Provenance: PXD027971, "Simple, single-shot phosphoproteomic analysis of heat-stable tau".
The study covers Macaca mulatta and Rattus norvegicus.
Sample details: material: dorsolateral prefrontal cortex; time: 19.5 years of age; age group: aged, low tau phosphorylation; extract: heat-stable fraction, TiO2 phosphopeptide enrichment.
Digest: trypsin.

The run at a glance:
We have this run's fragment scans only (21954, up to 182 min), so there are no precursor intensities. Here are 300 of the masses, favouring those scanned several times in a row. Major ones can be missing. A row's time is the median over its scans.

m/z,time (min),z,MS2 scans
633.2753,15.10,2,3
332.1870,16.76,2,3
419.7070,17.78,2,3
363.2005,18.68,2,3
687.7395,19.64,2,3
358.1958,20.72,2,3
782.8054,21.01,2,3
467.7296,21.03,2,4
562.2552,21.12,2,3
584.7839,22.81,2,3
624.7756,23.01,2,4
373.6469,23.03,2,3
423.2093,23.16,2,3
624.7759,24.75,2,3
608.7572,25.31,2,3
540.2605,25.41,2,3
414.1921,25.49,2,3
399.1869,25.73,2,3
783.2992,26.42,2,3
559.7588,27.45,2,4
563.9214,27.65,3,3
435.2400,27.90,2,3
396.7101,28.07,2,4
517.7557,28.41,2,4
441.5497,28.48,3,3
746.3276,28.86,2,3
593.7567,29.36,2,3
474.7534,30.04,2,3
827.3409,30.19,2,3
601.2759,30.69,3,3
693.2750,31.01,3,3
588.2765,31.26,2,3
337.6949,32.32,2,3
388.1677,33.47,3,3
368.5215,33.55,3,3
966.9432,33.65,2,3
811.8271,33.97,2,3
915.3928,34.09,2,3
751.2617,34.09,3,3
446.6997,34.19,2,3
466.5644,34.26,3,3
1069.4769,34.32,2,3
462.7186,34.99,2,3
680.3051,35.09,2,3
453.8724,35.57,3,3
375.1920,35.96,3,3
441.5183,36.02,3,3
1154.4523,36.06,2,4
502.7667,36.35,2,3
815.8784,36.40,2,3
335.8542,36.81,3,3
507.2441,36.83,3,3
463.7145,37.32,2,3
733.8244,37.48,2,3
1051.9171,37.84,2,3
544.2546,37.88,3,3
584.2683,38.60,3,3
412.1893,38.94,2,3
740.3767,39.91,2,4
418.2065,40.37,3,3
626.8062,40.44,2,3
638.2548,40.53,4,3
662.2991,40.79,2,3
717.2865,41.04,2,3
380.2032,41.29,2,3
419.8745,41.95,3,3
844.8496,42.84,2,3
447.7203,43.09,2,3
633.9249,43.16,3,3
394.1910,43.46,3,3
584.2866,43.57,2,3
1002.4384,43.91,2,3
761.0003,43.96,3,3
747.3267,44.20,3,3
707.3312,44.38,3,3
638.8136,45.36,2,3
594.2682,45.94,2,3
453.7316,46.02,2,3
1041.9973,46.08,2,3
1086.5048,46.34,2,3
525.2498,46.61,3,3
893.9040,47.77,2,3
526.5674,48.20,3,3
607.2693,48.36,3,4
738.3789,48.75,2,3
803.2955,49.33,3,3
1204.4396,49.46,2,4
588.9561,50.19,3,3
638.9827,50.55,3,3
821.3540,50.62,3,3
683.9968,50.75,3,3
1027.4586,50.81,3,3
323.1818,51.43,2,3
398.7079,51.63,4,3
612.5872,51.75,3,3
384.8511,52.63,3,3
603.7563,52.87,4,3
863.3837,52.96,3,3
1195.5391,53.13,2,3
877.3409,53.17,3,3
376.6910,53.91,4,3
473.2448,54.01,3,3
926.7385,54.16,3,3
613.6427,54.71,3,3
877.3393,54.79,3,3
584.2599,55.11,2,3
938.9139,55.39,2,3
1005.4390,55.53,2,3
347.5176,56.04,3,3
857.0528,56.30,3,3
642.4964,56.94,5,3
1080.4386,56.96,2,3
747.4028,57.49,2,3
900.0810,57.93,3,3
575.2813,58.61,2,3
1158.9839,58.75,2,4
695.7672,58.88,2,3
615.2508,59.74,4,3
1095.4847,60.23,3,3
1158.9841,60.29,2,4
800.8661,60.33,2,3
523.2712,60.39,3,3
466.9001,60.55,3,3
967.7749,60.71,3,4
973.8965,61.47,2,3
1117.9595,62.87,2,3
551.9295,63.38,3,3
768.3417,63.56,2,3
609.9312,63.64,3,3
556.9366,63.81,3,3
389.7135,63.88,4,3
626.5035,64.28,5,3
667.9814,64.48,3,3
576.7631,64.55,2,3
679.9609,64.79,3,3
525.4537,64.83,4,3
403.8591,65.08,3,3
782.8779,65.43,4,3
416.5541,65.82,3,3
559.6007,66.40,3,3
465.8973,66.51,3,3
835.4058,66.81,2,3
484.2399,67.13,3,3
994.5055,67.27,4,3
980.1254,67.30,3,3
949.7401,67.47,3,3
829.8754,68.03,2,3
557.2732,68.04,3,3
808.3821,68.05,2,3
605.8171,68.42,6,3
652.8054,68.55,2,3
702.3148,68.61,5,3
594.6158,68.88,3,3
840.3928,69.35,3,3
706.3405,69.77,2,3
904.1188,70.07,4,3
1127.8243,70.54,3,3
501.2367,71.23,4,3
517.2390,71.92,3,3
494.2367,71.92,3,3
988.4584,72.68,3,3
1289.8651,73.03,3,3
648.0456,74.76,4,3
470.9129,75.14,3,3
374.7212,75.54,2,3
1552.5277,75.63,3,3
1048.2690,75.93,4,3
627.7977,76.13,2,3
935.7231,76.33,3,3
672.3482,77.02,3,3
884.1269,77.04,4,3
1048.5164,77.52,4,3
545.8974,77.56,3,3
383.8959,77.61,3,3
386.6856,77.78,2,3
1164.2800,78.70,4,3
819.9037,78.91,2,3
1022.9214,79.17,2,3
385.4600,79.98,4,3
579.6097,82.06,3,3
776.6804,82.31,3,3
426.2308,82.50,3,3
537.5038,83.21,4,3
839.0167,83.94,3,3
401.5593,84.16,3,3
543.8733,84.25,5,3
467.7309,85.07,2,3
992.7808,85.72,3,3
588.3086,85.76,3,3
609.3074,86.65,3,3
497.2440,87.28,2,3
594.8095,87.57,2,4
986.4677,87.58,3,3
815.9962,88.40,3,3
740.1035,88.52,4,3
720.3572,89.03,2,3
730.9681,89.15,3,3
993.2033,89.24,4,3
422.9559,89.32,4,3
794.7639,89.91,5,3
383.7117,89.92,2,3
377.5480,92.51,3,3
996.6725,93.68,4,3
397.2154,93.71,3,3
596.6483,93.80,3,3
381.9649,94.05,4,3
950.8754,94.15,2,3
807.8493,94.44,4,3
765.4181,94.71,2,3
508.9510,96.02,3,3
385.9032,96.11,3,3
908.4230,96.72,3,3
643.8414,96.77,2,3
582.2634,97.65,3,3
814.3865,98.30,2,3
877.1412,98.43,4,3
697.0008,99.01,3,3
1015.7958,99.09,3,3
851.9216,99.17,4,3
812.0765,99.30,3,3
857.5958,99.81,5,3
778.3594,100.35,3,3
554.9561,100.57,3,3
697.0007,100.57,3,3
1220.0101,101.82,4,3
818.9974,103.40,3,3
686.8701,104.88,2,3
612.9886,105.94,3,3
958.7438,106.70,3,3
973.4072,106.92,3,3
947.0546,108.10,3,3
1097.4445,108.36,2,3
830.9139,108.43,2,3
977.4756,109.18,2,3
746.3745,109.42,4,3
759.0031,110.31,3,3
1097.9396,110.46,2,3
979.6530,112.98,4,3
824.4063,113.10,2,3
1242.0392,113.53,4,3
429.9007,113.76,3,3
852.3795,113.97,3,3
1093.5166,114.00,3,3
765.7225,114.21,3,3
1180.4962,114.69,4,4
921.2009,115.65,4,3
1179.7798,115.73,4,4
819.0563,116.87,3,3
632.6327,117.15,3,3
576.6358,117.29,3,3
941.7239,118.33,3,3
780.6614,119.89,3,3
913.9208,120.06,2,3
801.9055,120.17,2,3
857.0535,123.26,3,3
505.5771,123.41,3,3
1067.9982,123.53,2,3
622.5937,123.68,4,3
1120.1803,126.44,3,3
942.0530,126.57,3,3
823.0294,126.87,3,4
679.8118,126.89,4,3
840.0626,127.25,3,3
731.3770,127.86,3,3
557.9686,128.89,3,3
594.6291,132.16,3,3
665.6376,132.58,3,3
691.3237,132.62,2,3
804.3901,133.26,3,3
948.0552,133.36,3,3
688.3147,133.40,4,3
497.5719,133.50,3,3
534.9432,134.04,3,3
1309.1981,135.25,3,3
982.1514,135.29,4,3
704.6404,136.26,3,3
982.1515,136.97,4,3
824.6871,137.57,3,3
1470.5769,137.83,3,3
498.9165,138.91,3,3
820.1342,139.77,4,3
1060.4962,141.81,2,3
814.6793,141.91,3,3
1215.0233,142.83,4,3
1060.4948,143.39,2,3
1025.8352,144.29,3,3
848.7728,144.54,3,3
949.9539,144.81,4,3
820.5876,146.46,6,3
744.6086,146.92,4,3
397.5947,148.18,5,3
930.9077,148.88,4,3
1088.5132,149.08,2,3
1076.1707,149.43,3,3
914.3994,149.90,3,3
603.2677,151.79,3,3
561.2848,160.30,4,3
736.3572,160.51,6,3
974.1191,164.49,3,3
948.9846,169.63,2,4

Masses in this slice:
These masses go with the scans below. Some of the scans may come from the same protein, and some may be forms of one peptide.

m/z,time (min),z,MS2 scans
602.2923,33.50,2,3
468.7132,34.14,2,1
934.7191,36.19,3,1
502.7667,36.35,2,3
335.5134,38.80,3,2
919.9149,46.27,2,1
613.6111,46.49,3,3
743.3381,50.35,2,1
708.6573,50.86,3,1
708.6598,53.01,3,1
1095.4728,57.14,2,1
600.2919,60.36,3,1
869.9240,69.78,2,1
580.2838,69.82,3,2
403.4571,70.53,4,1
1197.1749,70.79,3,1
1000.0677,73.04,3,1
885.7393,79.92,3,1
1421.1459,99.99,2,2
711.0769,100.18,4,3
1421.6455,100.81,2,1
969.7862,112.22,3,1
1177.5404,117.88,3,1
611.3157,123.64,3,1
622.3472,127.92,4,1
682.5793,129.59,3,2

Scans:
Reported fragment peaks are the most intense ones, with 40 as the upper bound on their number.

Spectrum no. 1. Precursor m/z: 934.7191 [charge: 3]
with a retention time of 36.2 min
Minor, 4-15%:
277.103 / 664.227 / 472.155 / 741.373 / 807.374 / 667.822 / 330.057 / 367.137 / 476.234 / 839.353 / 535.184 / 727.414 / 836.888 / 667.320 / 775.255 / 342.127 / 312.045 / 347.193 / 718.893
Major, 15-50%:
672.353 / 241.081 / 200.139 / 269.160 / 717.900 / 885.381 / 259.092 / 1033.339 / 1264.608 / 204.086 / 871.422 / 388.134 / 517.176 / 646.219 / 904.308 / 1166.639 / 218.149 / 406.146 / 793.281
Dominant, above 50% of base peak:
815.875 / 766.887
Match: EEEEEEEEEDEEQRFKEEFQR
Match confidence: probable, 90%
Ion assignments: 241.081 b2-H2O, 259.092 b2, 1033.339 b8, 388.134 b3, 517.176 b4, 646.219 b5, 904.308 b7, 775.255 b6

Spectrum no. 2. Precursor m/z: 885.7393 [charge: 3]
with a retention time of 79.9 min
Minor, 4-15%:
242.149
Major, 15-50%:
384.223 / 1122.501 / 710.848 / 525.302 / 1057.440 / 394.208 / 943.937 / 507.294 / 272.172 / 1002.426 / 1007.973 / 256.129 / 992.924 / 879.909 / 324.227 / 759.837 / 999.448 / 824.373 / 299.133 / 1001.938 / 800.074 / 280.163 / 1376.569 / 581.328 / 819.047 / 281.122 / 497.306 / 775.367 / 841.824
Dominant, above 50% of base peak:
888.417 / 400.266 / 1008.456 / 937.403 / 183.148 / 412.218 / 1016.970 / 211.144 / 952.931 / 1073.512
Match: GGSPIIQEPEEPSEHREESS[Phospho]PRK
Match confidence: likely, 80%
Ion assignments: 888.417 y15-H3PO4^2, 400.266 y3, 937.403 y15^2, 183.148 int PI-CO, 412.218 b5, 1016.970 y17-H3PO4^2, 211.144 int PI, 952.931 y16-H3PO4^2, 1073.512 y18-H3PO4^2, 384.223 a5, 1122.501 y18^2, 710.848 y12-H3PO4^2, 525.302 b6, 1057.440 y17-NH3^2, 394.208 b5-H2O, 507.294 b6-H2O, 992.924 y16-H2O^2, 324.227 int PII, 759.837 y12^2, 299.133 b4, 1001.938 y16^2, 581.328 int PIIQE, 281.122 b4-H2O, 497.306 a6, 775.367 y13-H3PO4^2, 242.149 int IQ

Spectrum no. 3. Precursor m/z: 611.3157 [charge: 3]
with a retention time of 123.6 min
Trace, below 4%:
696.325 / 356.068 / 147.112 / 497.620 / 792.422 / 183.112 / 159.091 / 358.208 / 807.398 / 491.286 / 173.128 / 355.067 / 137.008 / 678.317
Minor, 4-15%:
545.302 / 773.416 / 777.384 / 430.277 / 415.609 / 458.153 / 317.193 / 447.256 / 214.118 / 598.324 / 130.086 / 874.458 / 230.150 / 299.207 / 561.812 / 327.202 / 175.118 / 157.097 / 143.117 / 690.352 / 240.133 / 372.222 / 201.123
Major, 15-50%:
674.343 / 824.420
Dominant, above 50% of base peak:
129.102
Match: no confident match

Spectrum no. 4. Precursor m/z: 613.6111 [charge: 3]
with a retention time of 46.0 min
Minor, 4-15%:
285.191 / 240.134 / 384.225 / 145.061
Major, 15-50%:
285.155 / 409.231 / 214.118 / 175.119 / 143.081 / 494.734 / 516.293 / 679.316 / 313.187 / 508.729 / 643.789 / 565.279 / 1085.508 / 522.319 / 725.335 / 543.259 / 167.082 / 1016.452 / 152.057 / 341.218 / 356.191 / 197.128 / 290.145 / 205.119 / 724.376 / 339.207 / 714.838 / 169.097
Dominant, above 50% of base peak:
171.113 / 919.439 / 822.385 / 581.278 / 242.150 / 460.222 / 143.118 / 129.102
Match: VAAAAAGSGPS[Phospho]PPGSPGHDR
Match confidence: confident, 99%
Ion assignments: 171.113 b2, 919.439 y9, 822.385 y8, 581.278 y5, 242.150 b3, 460.222 y9^2, 143.118 a2, 285.155 int AAAA, 214.118 int AAA, 175.119 y1, 143.081 int AA, 494.734 y10-H3PO4^2, 679.316 y15-H3PO4^2, 313.187 b4, 1085.508 y11-H3PO4, 725.335 y7, 543.259 y11-H3PO4^2, 290.145 y2, 714.838 y16-H3PO4^2, 285.191 a4, 384.225 b5, 145.061 int GS

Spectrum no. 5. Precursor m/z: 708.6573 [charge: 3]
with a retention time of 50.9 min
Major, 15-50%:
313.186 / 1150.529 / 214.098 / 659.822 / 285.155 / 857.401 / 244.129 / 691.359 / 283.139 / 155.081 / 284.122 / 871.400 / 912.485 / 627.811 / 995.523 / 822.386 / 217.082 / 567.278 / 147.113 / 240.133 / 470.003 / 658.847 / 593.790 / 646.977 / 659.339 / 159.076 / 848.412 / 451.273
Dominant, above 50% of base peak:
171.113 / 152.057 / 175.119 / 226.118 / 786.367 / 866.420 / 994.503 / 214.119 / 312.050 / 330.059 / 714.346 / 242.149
Against scan 4, this peptide measures about 285.14 Da heavier. Shared peaks include scan 4's b2, b3, b4 and y1. Moved by the same mass: scan 4's y5 to 866.420 (y7 here).
Match: VAAAAAGSGPSPPGS[Phospho]PGHDRER
Match confidence: probable, 85%
Ion assignments: 171.113 b2, 175.119 y1, 786.367 y16-H3PO4^2, 866.420 y7, 214.119 int AAA, 714.346 y14-H3PO4^2, 242.149 b3, 313.186 b4, 285.155 int AAAA, 857.401 y18-H3PO4^2, 593.790 y11-H3PO4^2, 848.412 y7-H2O

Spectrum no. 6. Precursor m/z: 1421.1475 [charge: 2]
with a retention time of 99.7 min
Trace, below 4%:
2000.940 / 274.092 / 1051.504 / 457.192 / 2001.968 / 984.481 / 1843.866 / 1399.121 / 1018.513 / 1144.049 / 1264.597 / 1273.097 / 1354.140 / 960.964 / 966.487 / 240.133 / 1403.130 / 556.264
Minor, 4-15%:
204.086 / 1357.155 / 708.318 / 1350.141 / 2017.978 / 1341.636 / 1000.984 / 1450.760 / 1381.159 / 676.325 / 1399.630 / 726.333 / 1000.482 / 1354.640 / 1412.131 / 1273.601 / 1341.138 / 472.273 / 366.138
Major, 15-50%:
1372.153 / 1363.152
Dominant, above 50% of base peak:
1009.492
Match: TPEEVST[Phospho]PPEEDRLYLQTPTSSER
Match confidence: likely, 80%
Other possibilities: TPEEVS[Phospho]TPPEEDRLYLQTPTSSER [unlikely, 10%]
Ion assignments, taking the likeliest candidate: 1009.492 y17^2, 1372.153 precursor-H3PO4^2, 2017.978 y17, 1000.984 y17-NH3^2, 1450.760 y12, 676.325 y6, 726.333 b7-H3PO4, 1000.482 y17-H2O^2, 1412.131 precursor-H2O^2, 1273.601 y22-H3PO4^2 iso1, 2000.940 y17-NH3, 457.192 b4, 1018.513 y9, 1273.097 y22-H3PO4^2, 960.964 y16^2, 556.264 b5

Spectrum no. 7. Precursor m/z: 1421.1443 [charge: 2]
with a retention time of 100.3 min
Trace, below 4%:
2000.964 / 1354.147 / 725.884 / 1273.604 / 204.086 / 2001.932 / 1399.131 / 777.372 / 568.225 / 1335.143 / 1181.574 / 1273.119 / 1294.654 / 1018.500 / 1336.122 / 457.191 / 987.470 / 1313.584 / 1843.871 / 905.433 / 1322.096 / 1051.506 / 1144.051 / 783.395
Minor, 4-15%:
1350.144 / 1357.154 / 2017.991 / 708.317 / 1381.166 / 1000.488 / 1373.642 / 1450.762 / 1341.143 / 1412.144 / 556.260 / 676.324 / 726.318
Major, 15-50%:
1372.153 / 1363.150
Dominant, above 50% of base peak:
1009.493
Match: TPEEVST[Phospho]PPEEDRLYLQTPTSSER
Match confidence: probable, 90%
Other possibilities: TPEEVS[Phospho]TPPEEDRLYLQTPTSSER [unlikely, 5%]
Ion assignments, taking the likeliest candidate: 1009.493 y17^2, 1372.153 precursor-H3PO4^2, 2017.991 y17, 1450.762 y12, 1412.144 precursor-H2O^2, 556.260 b5, 676.324 y6, 2000.964 y17-NH3, 725.884 y12^2, 777.372 y7, 568.225 int PPEED, 1181.574 y10, 1294.654 y11, 457.191 b4, 1313.584 y22-NH3^2, 905.433 y8, 1322.096 y22^2, 1144.051 y20-H3PO4^2, 783.395 y13^2

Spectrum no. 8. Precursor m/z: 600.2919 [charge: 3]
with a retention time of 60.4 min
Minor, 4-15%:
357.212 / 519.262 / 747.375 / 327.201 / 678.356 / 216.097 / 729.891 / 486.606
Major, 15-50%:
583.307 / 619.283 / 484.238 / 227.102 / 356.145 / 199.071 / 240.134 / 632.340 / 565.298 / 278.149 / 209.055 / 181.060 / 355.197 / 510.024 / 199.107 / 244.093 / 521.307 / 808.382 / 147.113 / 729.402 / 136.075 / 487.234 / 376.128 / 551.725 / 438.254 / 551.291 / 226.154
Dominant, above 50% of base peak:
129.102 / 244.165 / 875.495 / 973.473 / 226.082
Match: ENPEEKVPEKPPT[Phospho]PK
Match confidence: confident, 99%
Ion assignments: 129.102 y1-H2O, 244.165 y2, 875.495 y8-H3PO4, 973.473 y8, 226.082 b2-H2O, 583.307 int PEEKV, 619.283 y5, 484.238 int PEEK, 227.102 int PE, 356.145 int PEE, 355.197 int PEK, 199.107 int PE-CO, 244.093 b2, 521.307 y5-H3PO4, 808.382 b7-H2O, 147.113 y1, 729.402 y13-H3PO4^2, 487.234 y8^2, 376.128 int PPT[Phospho], 438.254 y8-H3PO4^2, 226.154 y2-H2O, 357.212 int EKV, 519.262 y13^3, 747.375 y6, 327.201 y3-H3PO4, 216.097 a2

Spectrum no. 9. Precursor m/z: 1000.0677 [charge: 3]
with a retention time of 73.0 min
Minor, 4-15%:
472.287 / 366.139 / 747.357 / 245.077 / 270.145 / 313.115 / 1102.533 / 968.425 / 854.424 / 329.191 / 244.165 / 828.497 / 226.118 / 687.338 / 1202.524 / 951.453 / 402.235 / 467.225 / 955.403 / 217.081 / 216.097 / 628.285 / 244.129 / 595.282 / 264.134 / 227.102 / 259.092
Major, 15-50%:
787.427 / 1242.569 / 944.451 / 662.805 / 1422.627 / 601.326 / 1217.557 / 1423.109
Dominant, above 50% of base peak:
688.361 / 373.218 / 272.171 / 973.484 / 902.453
Match: VTS[Phospho]PSSSSSSSSSDSESDDEADVSEVTPR
Match confidence: unlikely, 20%
Other possibilities: VTSPSSSSSSSSSDSES[Phospho]DDEADVSEVTPR [unlikely, 10%]; VTSPSSSSSSSSSDS[Phospho]ESDDEADVSEVTPR [unlikely, 5%]; VTSPSSSSS[Phospho]SSSSDSESDDEADVSEVTPR [unlikely, 5%]
Ion assignments, taking the likeliest candidate: 688.361 y6, 373.218 y3, 272.171 y2, 973.484 y9, 902.453 y8, 787.427 y7, 601.326 y5, 1217.557 y11, 472.287 y4, 245.077 int DE, 270.145 b3-H3PO4, 1102.533 y10, 217.081 int SE, 628.285 b7-H3PO4

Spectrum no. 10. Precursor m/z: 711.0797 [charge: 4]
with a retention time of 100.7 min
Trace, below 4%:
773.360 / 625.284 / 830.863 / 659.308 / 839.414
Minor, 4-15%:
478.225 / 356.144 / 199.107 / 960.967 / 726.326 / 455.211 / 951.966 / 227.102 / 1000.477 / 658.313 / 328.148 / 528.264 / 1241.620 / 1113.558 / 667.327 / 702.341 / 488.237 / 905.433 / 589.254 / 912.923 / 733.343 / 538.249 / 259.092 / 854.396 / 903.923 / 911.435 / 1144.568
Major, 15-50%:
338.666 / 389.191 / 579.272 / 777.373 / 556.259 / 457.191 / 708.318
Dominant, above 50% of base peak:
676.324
The same neutral mass as scan 7, in a different charge state and at about the same time. Recurring here: scan 7's b4, b5, y6, y7 and y8.
Match: TPEEVST[Phospho]PPEEDRLYLQTPTSSER
Match confidence: likely, 80%
Other possibilities: TPEEVS[Phospho]TPPEEDRLYLQTPTSSER [unlikely, 20%]
Ion assignments, taking the likeliest candidate: 676.324 y6, 338.666 y6^2, 389.191 y7^2, 579.272 y5, 777.373 y7, 556.259 b5, 457.191 b4, 478.225 y4, 356.144 int PEE, 199.107 b2, 960.967 y16^2, 726.326 b7-H3PO4, 455.211 int PEEV, 951.966 y16-H2O^2, 227.102 int PE, 658.313 y6-H2O, 328.148 b3, 528.264 a5, 905.433 y8, 538.249 b5-H2O, 259.092 int EE, 903.923 y15-NH3^2, 625.284 b6-H2O, 830.863 b14^2, 839.414 y14-NH3^2

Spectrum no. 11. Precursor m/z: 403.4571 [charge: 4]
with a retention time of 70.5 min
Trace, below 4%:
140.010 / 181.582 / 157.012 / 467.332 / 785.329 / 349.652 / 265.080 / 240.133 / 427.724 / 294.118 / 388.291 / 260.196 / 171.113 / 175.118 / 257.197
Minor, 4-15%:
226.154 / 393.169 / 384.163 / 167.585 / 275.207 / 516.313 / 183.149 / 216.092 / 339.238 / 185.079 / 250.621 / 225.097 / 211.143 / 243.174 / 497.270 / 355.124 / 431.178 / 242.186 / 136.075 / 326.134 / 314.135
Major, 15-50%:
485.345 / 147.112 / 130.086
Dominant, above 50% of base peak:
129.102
Match: HSHS[Phospho]PTSSPKPLKK
Match confidence: probable, 95%
Ion assignments: 129.102 y1-H2O, 485.345 y4, 147.112 y1, 130.086 y1-NH3, 275.207 y2, 216.092 b4-H3PO4^2, 339.238 int KPL, 225.097 b2, 243.174 y4^2, 355.124 b6-H2O^2, 431.178 b4-H3PO4, 181.582 b3^2, 467.332 y4-H2O, 265.080 b4^2, 388.291 y3, 257.197 y2-H2O

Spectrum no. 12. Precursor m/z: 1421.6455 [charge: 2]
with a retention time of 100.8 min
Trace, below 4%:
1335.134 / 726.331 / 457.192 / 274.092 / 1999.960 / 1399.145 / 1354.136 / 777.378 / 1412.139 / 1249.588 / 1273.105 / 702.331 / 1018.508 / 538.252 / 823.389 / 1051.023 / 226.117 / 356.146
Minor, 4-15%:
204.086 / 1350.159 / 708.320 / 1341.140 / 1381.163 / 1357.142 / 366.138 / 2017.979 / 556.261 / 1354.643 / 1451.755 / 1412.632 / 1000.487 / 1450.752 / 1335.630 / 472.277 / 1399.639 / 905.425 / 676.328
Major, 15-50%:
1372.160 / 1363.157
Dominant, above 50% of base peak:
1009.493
Match: TPEEVST[Phospho]PPEEDRLYLQTPTSSER selected as M+1
Match confidence: probable, 90%
Ion assignments: 1009.493 y17^2, 1372.160 precursor-H3PO4^2, 2017.979 y17, 556.261 b5, 1451.755 y12 iso1, 1412.632 precursor-NH3^2, 1000.487 y9-H2O, 1450.752 y12, 905.425 y8, 676.328 y6, 726.331 b7-H3PO4, 457.192 b4, 1999.960 y17-H2O, 777.378 y7, 1412.139 precursor-H2O^2, 1273.105 y22-H3PO4^2, 1018.508 y9, 538.252 b5-H2O, 823.389 b8-H3PO4, 1051.023 y18-H3PO4^2, 356.146 int PEE

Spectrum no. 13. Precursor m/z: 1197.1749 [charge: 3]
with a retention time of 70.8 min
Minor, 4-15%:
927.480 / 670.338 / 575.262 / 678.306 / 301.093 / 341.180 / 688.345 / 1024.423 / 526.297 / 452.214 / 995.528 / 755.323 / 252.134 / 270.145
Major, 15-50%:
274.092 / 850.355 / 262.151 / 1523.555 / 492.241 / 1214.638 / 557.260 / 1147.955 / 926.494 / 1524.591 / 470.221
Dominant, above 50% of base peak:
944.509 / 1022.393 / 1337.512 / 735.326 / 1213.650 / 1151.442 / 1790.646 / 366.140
Match: LSESSALKQPATPTAAES[Phospho]SEGEGEEGDDGGETESR selected as M+1
Match confidence: possible, 40%
Other possibilities: LSESSALKQPATPT[Phospho]AAESSEGEGEEGDDGGETESR selected as M+1 [unlikely, 25%]; LSESSALKQPATPTAAESS[Phospho]EGEGEEGDDGGETESR selected as M+1 [unlikely, 20%]; LSESSALKQPAT[Phospho]PTAAESSEGEGEEGDDGGETESR selected as M+1 [unlikely, 5%]
Ion assignments, taking the likeliest candidate: 944.509 b9, 1022.393 y10, 1337.512 y13, 735.326 y7, 1213.650 b12, 1151.442 y11, 850.355 y8, 262.151 y2, 1523.555 y15, 492.241 y4, 557.260 b6-H2O, 926.494 b9-H2O, 470.221 int PTAAE, 927.480 b9-NH3, 670.338 b7-H2O, 575.262 b6, 678.306 y6, 341.180 int PTAA, 688.345 b7, 252.134 int PAT-H2O, 270.145 int PAT

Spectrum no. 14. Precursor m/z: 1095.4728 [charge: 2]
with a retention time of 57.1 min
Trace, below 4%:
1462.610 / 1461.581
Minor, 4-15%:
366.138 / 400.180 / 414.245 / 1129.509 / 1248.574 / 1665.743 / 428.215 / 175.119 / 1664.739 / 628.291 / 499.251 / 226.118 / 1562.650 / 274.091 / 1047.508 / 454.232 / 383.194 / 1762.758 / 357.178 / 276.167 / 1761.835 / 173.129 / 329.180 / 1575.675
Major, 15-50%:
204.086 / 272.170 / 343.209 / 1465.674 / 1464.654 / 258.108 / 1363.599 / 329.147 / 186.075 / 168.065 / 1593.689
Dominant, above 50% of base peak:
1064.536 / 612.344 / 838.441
Match: VAGEAAETDS[Phospho]DPEPEPTAAPR
Match confidence: probable, 90%
Ion assignments: 1064.536 y10, 612.344 y6, 838.441 y8, 272.170 y2, 343.209 y3, 1464.654 y14-H3PO4, 258.108 int AGE, 1363.599 y13-H3PO4, 329.147 int AGEA, 1593.689 y15-H3PO4, 414.245 y4, 1248.574 y12-H3PO4, 1665.743 y16-H3PO4 iso1, 428.215 b5, 175.119 y1, 1664.739 y16-H3PO4, 628.291 b7, 499.251 b6, 1562.650 y14, 1047.508 y10-NH3, 357.178 b4, 329.180 a4, 1461.581 y13

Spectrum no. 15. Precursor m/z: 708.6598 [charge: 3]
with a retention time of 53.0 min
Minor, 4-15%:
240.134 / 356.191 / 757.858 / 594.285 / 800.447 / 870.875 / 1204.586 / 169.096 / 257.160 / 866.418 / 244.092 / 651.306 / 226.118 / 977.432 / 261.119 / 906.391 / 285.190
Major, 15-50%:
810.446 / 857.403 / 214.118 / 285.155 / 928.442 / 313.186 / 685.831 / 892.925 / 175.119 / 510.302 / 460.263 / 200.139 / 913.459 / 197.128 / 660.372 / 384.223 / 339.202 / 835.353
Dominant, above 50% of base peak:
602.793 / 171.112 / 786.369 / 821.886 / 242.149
The same precursor as scan 5, but 2 min later. A modification may sit on another residue here, which would move the fragments between the two sites. Recurring here: that scan's b2, b3, b4, y1 and y7.
Match: VAAAAAGSGPS[Phospho]PPGSPGHDRER
Match confidence: probable, 95%
Ion assignments: 602.793 y11^2, 171.112 b2, 786.369 y16-H3PO4^2, 821.886 y17-H3PO4^2, 242.149 b3, 857.403 y18-H3PO4^2, 214.118 int AAA, 285.155 int AAAA, 928.442 y20-H3PO4^2, 313.186 b4, 685.831 y13-H3PO4^2, 892.925 y19-H3PO4^2, 175.119 y1, 460.263 y3, 384.223 b5, 835.353 y16^2, 757.858 y15-H3PO4^2, 594.285 y11-NH3^2, 870.875 y17^2, 1204.586 y11, 866.418 y7, 977.432 y20^2, 906.391 y18^2, 285.190 a4

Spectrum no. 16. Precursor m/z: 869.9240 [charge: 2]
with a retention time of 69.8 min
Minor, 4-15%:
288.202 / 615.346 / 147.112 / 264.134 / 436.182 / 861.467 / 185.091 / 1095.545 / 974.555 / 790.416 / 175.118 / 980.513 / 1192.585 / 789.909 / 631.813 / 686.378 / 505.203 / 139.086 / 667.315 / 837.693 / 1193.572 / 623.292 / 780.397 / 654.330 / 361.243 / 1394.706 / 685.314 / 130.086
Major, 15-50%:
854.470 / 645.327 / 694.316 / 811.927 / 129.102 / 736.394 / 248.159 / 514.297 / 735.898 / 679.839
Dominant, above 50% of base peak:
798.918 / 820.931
Match: TS[Phospho]PGRADLPGSSATLTK
Match confidence: likely, 65%
Other possibilities: T[Phospho]SPGRADLPGSSATLTK [unlikely, 25%]
Ion assignments, taking the likeliest candidate: 820.931 precursor-H3PO4^2, 129.102 y1-H2O, 736.394 y15^2 iso1, 248.159 y2, 735.898 y15^2, 147.112 y1, 861.467 y9, 974.555 y10, 667.315 b7-H3PO4, 780.397 b8-H3PO4, 361.243 y3, 130.086 y1-NH3

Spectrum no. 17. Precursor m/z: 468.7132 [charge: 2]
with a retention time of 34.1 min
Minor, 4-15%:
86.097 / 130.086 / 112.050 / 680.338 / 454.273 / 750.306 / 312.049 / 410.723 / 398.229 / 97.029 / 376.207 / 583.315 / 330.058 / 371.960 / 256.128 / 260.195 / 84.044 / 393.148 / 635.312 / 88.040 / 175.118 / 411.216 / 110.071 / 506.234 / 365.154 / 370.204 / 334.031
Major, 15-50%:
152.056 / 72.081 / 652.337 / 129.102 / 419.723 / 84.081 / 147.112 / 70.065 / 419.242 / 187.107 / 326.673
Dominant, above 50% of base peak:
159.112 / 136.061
Match: SVS[Phospho]EGHLK
Match confidence: confident, 99%
Ion assignments: 159.112 a2, 72.081 imm V, 652.337 y6-H3PO4, 129.102 y1-H2O, 419.723 precursor-H3PO4^2, 84.081 imm K-NH3, 147.112 y1, 187.107 b2, 326.673 y6-H3PO4^2, 86.097 imm L/I, 130.086 y1-NH3, 454.273 y4, 750.306 y6, 376.207 y7-H3PO4^2, 583.315 y5, 256.128 b3-H3PO4, 260.195 y2, 84.044 imm E-H2O, 110.071 imm H

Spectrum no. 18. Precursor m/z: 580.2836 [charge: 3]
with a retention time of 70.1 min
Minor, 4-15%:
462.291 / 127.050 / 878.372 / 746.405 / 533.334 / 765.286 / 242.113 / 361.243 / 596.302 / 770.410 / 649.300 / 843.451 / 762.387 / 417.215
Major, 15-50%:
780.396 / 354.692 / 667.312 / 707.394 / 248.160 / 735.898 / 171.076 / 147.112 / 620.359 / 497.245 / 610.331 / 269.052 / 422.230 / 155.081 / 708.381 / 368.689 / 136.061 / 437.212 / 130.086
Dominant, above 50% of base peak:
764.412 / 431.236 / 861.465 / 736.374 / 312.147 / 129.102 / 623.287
Match: TS[Phospho]PGRADLPGSSATLTK
Match confidence: probable, 95%
Ion assignments: 764.412 y8, 431.236 y9^2, 861.465 y9, 129.102 y1-H2O, 780.396 b8-H3PO4, 667.312 b7-H3PO4, 707.394 y7, 248.160 y2, 735.898 y15^2, 171.076 b2-H3PO4, 147.112 y1, 620.359 y6, 497.245 int PGRAD, 610.331 int PGRADL, 269.052 b2, 422.230 y9-H2O^2, 155.081 int PG, 130.086 y1-NH3, 462.291 y4, 878.372 b8, 746.405 y8-H2O, 765.286 b7, 242.113 int PGS, 361.243 y3, 770.410 y16-H3PO4^2, 843.451 y9-H2O

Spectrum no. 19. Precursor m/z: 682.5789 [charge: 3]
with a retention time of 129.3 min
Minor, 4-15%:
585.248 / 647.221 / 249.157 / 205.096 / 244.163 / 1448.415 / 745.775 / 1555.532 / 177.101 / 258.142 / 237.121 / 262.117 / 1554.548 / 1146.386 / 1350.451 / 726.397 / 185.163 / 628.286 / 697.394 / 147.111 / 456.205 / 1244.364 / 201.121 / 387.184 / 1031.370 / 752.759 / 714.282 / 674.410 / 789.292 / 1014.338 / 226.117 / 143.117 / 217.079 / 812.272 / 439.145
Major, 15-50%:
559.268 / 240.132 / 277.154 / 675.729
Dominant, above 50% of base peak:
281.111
Match: KEES[Phospho]EESDDDM[Oxidation]GFGLFD
Match confidence: confident, 98%
Ion assignments: 281.111 y2, 240.132 b2-H2O, 675.729 b12-H3PO4^2, 585.248 b5-H3PO4, 647.221 b11-H3PO4^2, 205.096 int GF, 1448.415 b12, 177.101 int GF-CO, 258.142 b2, 262.117 int GFG, 1554.548 b14-H3PO4, 1146.386 b10-H3PO4, 1350.451 b12-H3PO4, 456.205 b4-H3PO4, 1244.364 b10, 387.184 b3, 1031.370 b9-H3PO4, 714.282 b6-H3PO4, 1014.338 b8, 217.079 int ES, 812.272 b6

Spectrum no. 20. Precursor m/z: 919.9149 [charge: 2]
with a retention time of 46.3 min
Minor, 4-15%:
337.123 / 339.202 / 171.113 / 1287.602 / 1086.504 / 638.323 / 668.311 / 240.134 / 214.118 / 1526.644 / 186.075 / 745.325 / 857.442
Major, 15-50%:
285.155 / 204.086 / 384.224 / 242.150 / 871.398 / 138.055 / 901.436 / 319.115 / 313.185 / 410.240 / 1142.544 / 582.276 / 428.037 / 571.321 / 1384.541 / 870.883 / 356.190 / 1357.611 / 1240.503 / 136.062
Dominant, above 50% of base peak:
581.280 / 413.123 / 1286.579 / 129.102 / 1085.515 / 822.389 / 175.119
Same neutral mass as scan 4, in a different charge state and at about the same time. Shared peaks include that scan's b2, b3, b4, b5, y1, y5 and y8.
Match: VAAAAAGSGPS[Phospho]PPGSPGHDR
Match confidence: likely, 75%
Other possibilities: VAAAAAGSGPSPPGS[Phospho]PGHDR [unlikely, 20%]
Ion assignments, taking the likeliest candidate: 581.280 y5, 1286.579 y14-H3PO4, 1085.515 y11-H3PO4, 822.389 y8, 175.119 y1, 285.155 int AAAA, 384.224 b5, 242.150 b3, 901.436 y9-H2O, 313.185 b4, 1142.544 y12-H3PO4, 1384.541 y14, 1357.611 y15-H3PO4, 1240.503 y12, 171.113 b2, 638.323 b9-H2O, 668.311 y6, 214.118 int AAA, 1526.644 y16

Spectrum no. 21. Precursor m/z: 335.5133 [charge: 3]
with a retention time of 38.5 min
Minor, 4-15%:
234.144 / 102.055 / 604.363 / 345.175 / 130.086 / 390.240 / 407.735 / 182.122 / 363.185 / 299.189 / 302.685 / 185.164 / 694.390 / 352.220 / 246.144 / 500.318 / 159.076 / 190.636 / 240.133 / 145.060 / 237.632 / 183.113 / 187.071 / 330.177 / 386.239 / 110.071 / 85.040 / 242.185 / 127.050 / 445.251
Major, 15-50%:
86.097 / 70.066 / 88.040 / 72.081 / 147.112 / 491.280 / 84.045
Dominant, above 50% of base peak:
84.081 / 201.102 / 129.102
Match: DGEVIKESK
Match confidence: confident, 99%
Ion assignments: 84.081 imm K-NH3, 129.102 y1-H2O, 86.097 imm L/I, 88.040 a1, 72.081 imm V, 147.112 y1, 491.280 y4, 84.045 imm E-H2O, 234.144 y2, 102.055 imm E, 604.363 y5, 345.175 y3-H2O, 130.086 y1-NH3, 407.735 y7-H2O^2, 363.185 y3, 302.685 y5^2, 352.220 y6^2, 246.144 y4^2, 145.060 a2, 237.632 y4-NH3^2, 445.251 y8^2

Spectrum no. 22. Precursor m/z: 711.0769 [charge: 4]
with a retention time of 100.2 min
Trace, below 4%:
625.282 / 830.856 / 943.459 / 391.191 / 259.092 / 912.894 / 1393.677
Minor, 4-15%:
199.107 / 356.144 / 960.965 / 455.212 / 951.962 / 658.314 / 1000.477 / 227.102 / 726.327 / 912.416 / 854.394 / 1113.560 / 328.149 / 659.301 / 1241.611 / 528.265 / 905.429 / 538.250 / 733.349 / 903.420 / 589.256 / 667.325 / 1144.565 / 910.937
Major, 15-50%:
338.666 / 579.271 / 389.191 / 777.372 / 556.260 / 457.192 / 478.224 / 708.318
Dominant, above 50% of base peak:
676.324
Same neutral mass as scan 7, in a different charge state and at about the same time. The peaks in common include that scan's b4, b5, y6, y7 and y8.
Match: TPEEVST[Phospho]PPEEDRLYLQTPTSSER
Match confidence: likely, 80%
Other possibilities: TPEEVS[Phospho]TPPEEDRLYLQTPTSSER [unlikely, 20%]
Ion assignments, taking the likeliest candidate: 676.324 y6, 338.666 y6^2, 579.271 y5, 389.191 y7^2, 777.372 y7, 556.260 b5, 457.192 b4, 478.224 y4, 199.107 b2, 356.144 int PEE, 960.965 y16^2, 455.212 int PEEV, 951.962 y16-H2O^2, 658.314 y6-H2O, 227.102 int PE, 726.327 b7-H3PO4, 328.149 b3, 659.301 y6-NH3, 528.265 a5, 905.429 y8, 538.250 b5-H2O, 625.282 b6-H2O, 830.856 b14^2, 391.191 y3, 259.092 int EE

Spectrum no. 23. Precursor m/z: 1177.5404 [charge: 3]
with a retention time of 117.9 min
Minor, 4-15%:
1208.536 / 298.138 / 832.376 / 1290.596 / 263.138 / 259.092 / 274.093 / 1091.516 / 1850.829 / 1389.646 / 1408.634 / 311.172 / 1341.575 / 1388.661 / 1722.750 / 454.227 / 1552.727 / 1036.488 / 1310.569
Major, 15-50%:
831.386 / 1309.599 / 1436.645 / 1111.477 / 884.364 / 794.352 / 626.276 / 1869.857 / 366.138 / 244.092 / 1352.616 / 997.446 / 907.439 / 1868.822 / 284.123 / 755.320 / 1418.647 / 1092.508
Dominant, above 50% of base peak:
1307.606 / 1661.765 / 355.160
Match: YVSSEGTEKEEITVQGMPQEPVNIEEGDGYSK selected as M+1
Match confidence: likely, 80%
Other possibilities: YVSSEGTEKEEITVQ[Deamidated]GMPQEPVNIEEGDGYSK [unlikely, 10%]
Ion assignments, taking the likeliest candidate: 1307.606 y12, 1661.765 y15, 355.160 int PQE, 831.386 y15^2, 1436.645 y13, 1111.477 y10, 884.364 y8, 626.276 y6, 1352.616 b12, 997.446 y9, 1868.822 b17, 755.320 y7, 1418.647 y13-H2O, 832.376 b15-NH3^2, 1290.596 y12-NH3, 263.138 b2, 259.092 int EE, 1850.829 b17-H2O, 311.172 int PVN, 454.227 y4, 1552.727 b14

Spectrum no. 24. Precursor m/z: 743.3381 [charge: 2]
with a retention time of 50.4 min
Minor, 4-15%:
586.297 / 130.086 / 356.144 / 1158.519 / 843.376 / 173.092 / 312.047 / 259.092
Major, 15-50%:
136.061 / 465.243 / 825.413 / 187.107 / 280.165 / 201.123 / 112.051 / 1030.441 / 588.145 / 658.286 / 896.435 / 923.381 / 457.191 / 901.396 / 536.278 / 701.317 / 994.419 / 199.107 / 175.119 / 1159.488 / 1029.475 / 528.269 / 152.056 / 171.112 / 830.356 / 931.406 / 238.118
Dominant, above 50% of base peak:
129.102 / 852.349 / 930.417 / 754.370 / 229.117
Match: TPEEVSTPPEEDR
Match confidence: confident, 99%
Ion assignments: 930.417 y8, 457.191 b4, 199.107 b2, 175.119 y1, 1029.475 y9, 171.112 a2, 1158.519 y10, 843.376 y7

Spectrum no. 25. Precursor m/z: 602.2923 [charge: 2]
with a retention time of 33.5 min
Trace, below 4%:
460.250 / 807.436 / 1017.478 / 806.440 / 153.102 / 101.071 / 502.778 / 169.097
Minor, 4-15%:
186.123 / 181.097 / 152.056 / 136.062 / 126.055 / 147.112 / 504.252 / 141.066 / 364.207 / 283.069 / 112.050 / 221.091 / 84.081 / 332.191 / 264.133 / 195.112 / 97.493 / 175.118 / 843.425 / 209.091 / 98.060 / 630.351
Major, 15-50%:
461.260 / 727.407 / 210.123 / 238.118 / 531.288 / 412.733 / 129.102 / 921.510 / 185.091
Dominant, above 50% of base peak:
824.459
Match: TT[Phospho]PPPAVQGQK
Match confidence: probable, 85%
Other possibilities: T[Phospho]TPPPAVQGQK [unlikely, 10%]
Ion assignments, taking the likeliest candidate: 824.459 y8, 461.260 y9^2, 727.407 y7, 412.733 y8^2, 129.102 y1-H2O, 921.510 y9, 185.091 b2-H3PO4, 147.112 y1, 364.207 y7^2, 283.069 b2, 84.081 imm K-NH3, 332.191 y3, 195.112 int PP, 630.351 y6, 460.250 y4, 807.436 y8-NH3, 101.071 imm Q, 502.778 y10-H3PO4^2, 169.097 int PA

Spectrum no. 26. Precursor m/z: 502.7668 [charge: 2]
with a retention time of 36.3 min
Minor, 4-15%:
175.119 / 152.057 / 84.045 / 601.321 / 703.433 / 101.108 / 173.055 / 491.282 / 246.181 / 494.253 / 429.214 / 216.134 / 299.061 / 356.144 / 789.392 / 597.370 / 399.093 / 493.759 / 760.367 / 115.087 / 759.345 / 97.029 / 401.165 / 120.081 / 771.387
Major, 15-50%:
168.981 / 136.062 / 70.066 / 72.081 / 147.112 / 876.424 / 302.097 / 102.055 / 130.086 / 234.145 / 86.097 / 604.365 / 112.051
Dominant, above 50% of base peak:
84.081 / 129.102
The same neutral mass as scan 21, in a different charge state, but 2 min earlier. Recurring here: scan 21's y1, y2, y4 and y5.
Match: DGEVIKESK
Match confidence: confident, 99%
Ion assignments: 84.081 imm K-NH3, 129.102 y1-H2O, 72.081 imm V, 147.112 y1, 302.097 b3, 102.055 imm E, 130.086 y1-NH3, 234.145 y2, 86.097 imm L/I, 604.365 y5, 84.045 imm E-H2O, 703.433 y6, 101.108 imm K, 173.055 b2, 491.282 y4, 494.253 precursor-NH3^2, 216.134 y2-H2O, 493.759 precursor-H2O^2, 401.165 b4, 771.387 b7

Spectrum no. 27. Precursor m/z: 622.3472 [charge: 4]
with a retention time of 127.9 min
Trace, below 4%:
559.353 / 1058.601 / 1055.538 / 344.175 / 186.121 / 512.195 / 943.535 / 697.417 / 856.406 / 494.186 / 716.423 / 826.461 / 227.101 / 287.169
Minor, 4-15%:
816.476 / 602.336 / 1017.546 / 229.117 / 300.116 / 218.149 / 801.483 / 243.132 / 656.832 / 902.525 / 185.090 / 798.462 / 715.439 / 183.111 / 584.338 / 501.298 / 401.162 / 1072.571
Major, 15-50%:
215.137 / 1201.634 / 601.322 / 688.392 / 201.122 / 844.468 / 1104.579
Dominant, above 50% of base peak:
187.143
Match: TLTGKTITLEVEPSNTIENVKAK
Match confidence: probable, 90%
Ion assignments: 187.143 a2, 215.137 b2, 688.392 y6, 201.122 y2-NH3, 816.476 b8, 229.117 int EV, 218.149 y2, 801.483 y7, 243.132 int LE, 656.832 y12-NH3^2, 902.525 y8, 185.090 int PS, 798.462 b8-H2O, 584.338 b6-H2O, 501.298 b5, 559.353 y5, 1058.601 b10, 186.121 int GK, 697.417 b7-H2O, 227.101 int EP, 287.169 int TGK

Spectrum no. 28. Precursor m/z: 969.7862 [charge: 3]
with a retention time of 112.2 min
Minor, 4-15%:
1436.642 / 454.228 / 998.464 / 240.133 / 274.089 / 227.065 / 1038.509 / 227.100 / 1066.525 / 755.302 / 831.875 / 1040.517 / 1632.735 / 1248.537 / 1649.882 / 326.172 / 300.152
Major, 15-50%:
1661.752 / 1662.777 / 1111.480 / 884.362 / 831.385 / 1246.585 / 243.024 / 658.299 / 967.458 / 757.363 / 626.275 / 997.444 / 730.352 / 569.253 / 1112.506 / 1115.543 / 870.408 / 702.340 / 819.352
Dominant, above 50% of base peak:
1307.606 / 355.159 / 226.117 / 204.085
Match: TEKEEITVQGMPQEPVNIEEGDGYSK
Match confidence: probable, 90%
Ion assignments: 1307.606 y12, 355.159 int PQE, 226.117 int PQ, 1661.752 y15, 1111.480 y10, 884.362 y8, 831.385 y15^2, 1246.585 b11, 626.275 y6, 997.444 y9, 730.352 b6, 569.253 y5, 1115.543 b10, 1436.642 y13, 454.228 y4, 227.100 int EP, 755.302 y7, 1040.517 b9-H2O

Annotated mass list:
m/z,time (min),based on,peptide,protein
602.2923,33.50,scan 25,TT[Phospho]PPPAVQGQK (site uncertain),AP2-associated protein kinase 1 (A0A8J8YR89)
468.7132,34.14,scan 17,SVS[Phospho]EGHLK,GFAP
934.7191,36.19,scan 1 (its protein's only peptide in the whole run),EEEEEEEEEDEEQRFKEEFQR,Fam193a (rests on one peptide)
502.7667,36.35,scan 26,DGEVIKESK,GFAP
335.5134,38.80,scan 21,DGEVIKESK,GFAP
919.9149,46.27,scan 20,VAAAAAGSGPS[Phospho]PPGSPGHDR (site uncertain),PI4K2A
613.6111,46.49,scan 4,VAAAAAGSGPS[Phospho]PPGSPGHDR,PI4K2A
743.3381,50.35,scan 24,TPEEVSTPPEEDR,Ankyrin-2 (G7MRU2)
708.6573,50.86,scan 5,VAAAAAGSGPSPPGS[Phospho]PGHDRER,PI4K2A
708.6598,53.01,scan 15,VAAAAAGSGPS[Phospho]PPGSPGHDRER,PI4K2A
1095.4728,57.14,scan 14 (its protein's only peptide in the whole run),VAGEAAETDS[Phospho]DPEPEPTAAPR,BLOC1S3 (rests on one peptide)
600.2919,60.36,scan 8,ENPEEKVPEKPPT[Phospho]PK,JPH1
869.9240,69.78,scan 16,TS[Phospho]PGRADLPGSSATLTK (site uncertain),SORBS2
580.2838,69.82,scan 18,TS[Phospho]PGRADLPGSSATLTK,SORBS2
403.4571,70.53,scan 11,HSHS[Phospho]PTSSPKPLKK,JPH1
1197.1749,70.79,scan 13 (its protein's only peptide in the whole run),LSESSALKQPATPTAAES[Phospho]SEGEGEEGDDGGETESR selected as M+1 (site uncertain),Wrnip1 (rests on one peptide)
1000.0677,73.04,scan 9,VTS[Phospho]PSSSSSSSSSDSESDDEADVSEVTPR (only a guess),"NDUFV3, if the peptide is right"
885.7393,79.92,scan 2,GGSPIIQEPEEPSEHREESS[Phospho]PRK (uncertain),"Ankyrin-2 (G7MRU2), if the peptide is right"
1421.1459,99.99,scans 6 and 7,TPEEVST[Phospho]PPEEDRLYLQTPTSSER (site uncertain),Ankyrin-2 (G7MRU2)
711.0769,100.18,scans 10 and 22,TPEEVST[Phospho]PPEEDRLYLQTPTSSER (site uncertain),Ankyrin-2 (G7MRU2)
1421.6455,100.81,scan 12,TPEEVST[Phospho]PPEEDRLYLQTPTSSER selected as M+1,Ankyrin-2 (G7MRU2)
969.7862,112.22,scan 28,TEKEEITVQGMPQEPVNIEEGDGYSK,Ankyrin-2 (G7MRU2)
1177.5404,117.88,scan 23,YVSSEGTEKEEITVQGMPQEPVNIEEGDGYSK selected as M+1 (uncertain),Ankyrin-2 (G7MRU2)
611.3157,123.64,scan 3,unknown,-
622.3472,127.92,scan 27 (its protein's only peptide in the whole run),TLTGKTITLEVEPSNTIENVKAK,Ubiquitin-ribosomal protein eS31 fusion protein (G7MZK9) (rests on one peptide)
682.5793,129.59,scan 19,KEES[Phospho]EESDDDM[Oxidation]GFGLFD,RPLP2

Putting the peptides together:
- Scans 4, 5, 15 and 20: 2 peptides of Phosphatidylinositol 4-kinase type 2 (PI4K2A, A0A1D5QJT5). These scans cover residues 38-59 of its 480 residues.
- Scans 6, 7, 10, 12, 22, 23, 24 and 28: 4 peptides of Ankyrin-2 (EGK_16033, G7MRU2). These scans cover residues 3778-3801 and 3888-3919 of its 3938 residues. Scan 2 may belong here too.
- Scans 8 and 11: 2 peptides of Junctophilin (JPH1, A0A5F8AK43). These scans cover residues 436-450 and 472-485 of its 661 residues.
- Scans 17, 21 and 26: 2 peptides of Glial fibrillary acidic protein (GFAP, I2CYJ9). These scans cover residues 398-405 and 417-425 of its 432 residues.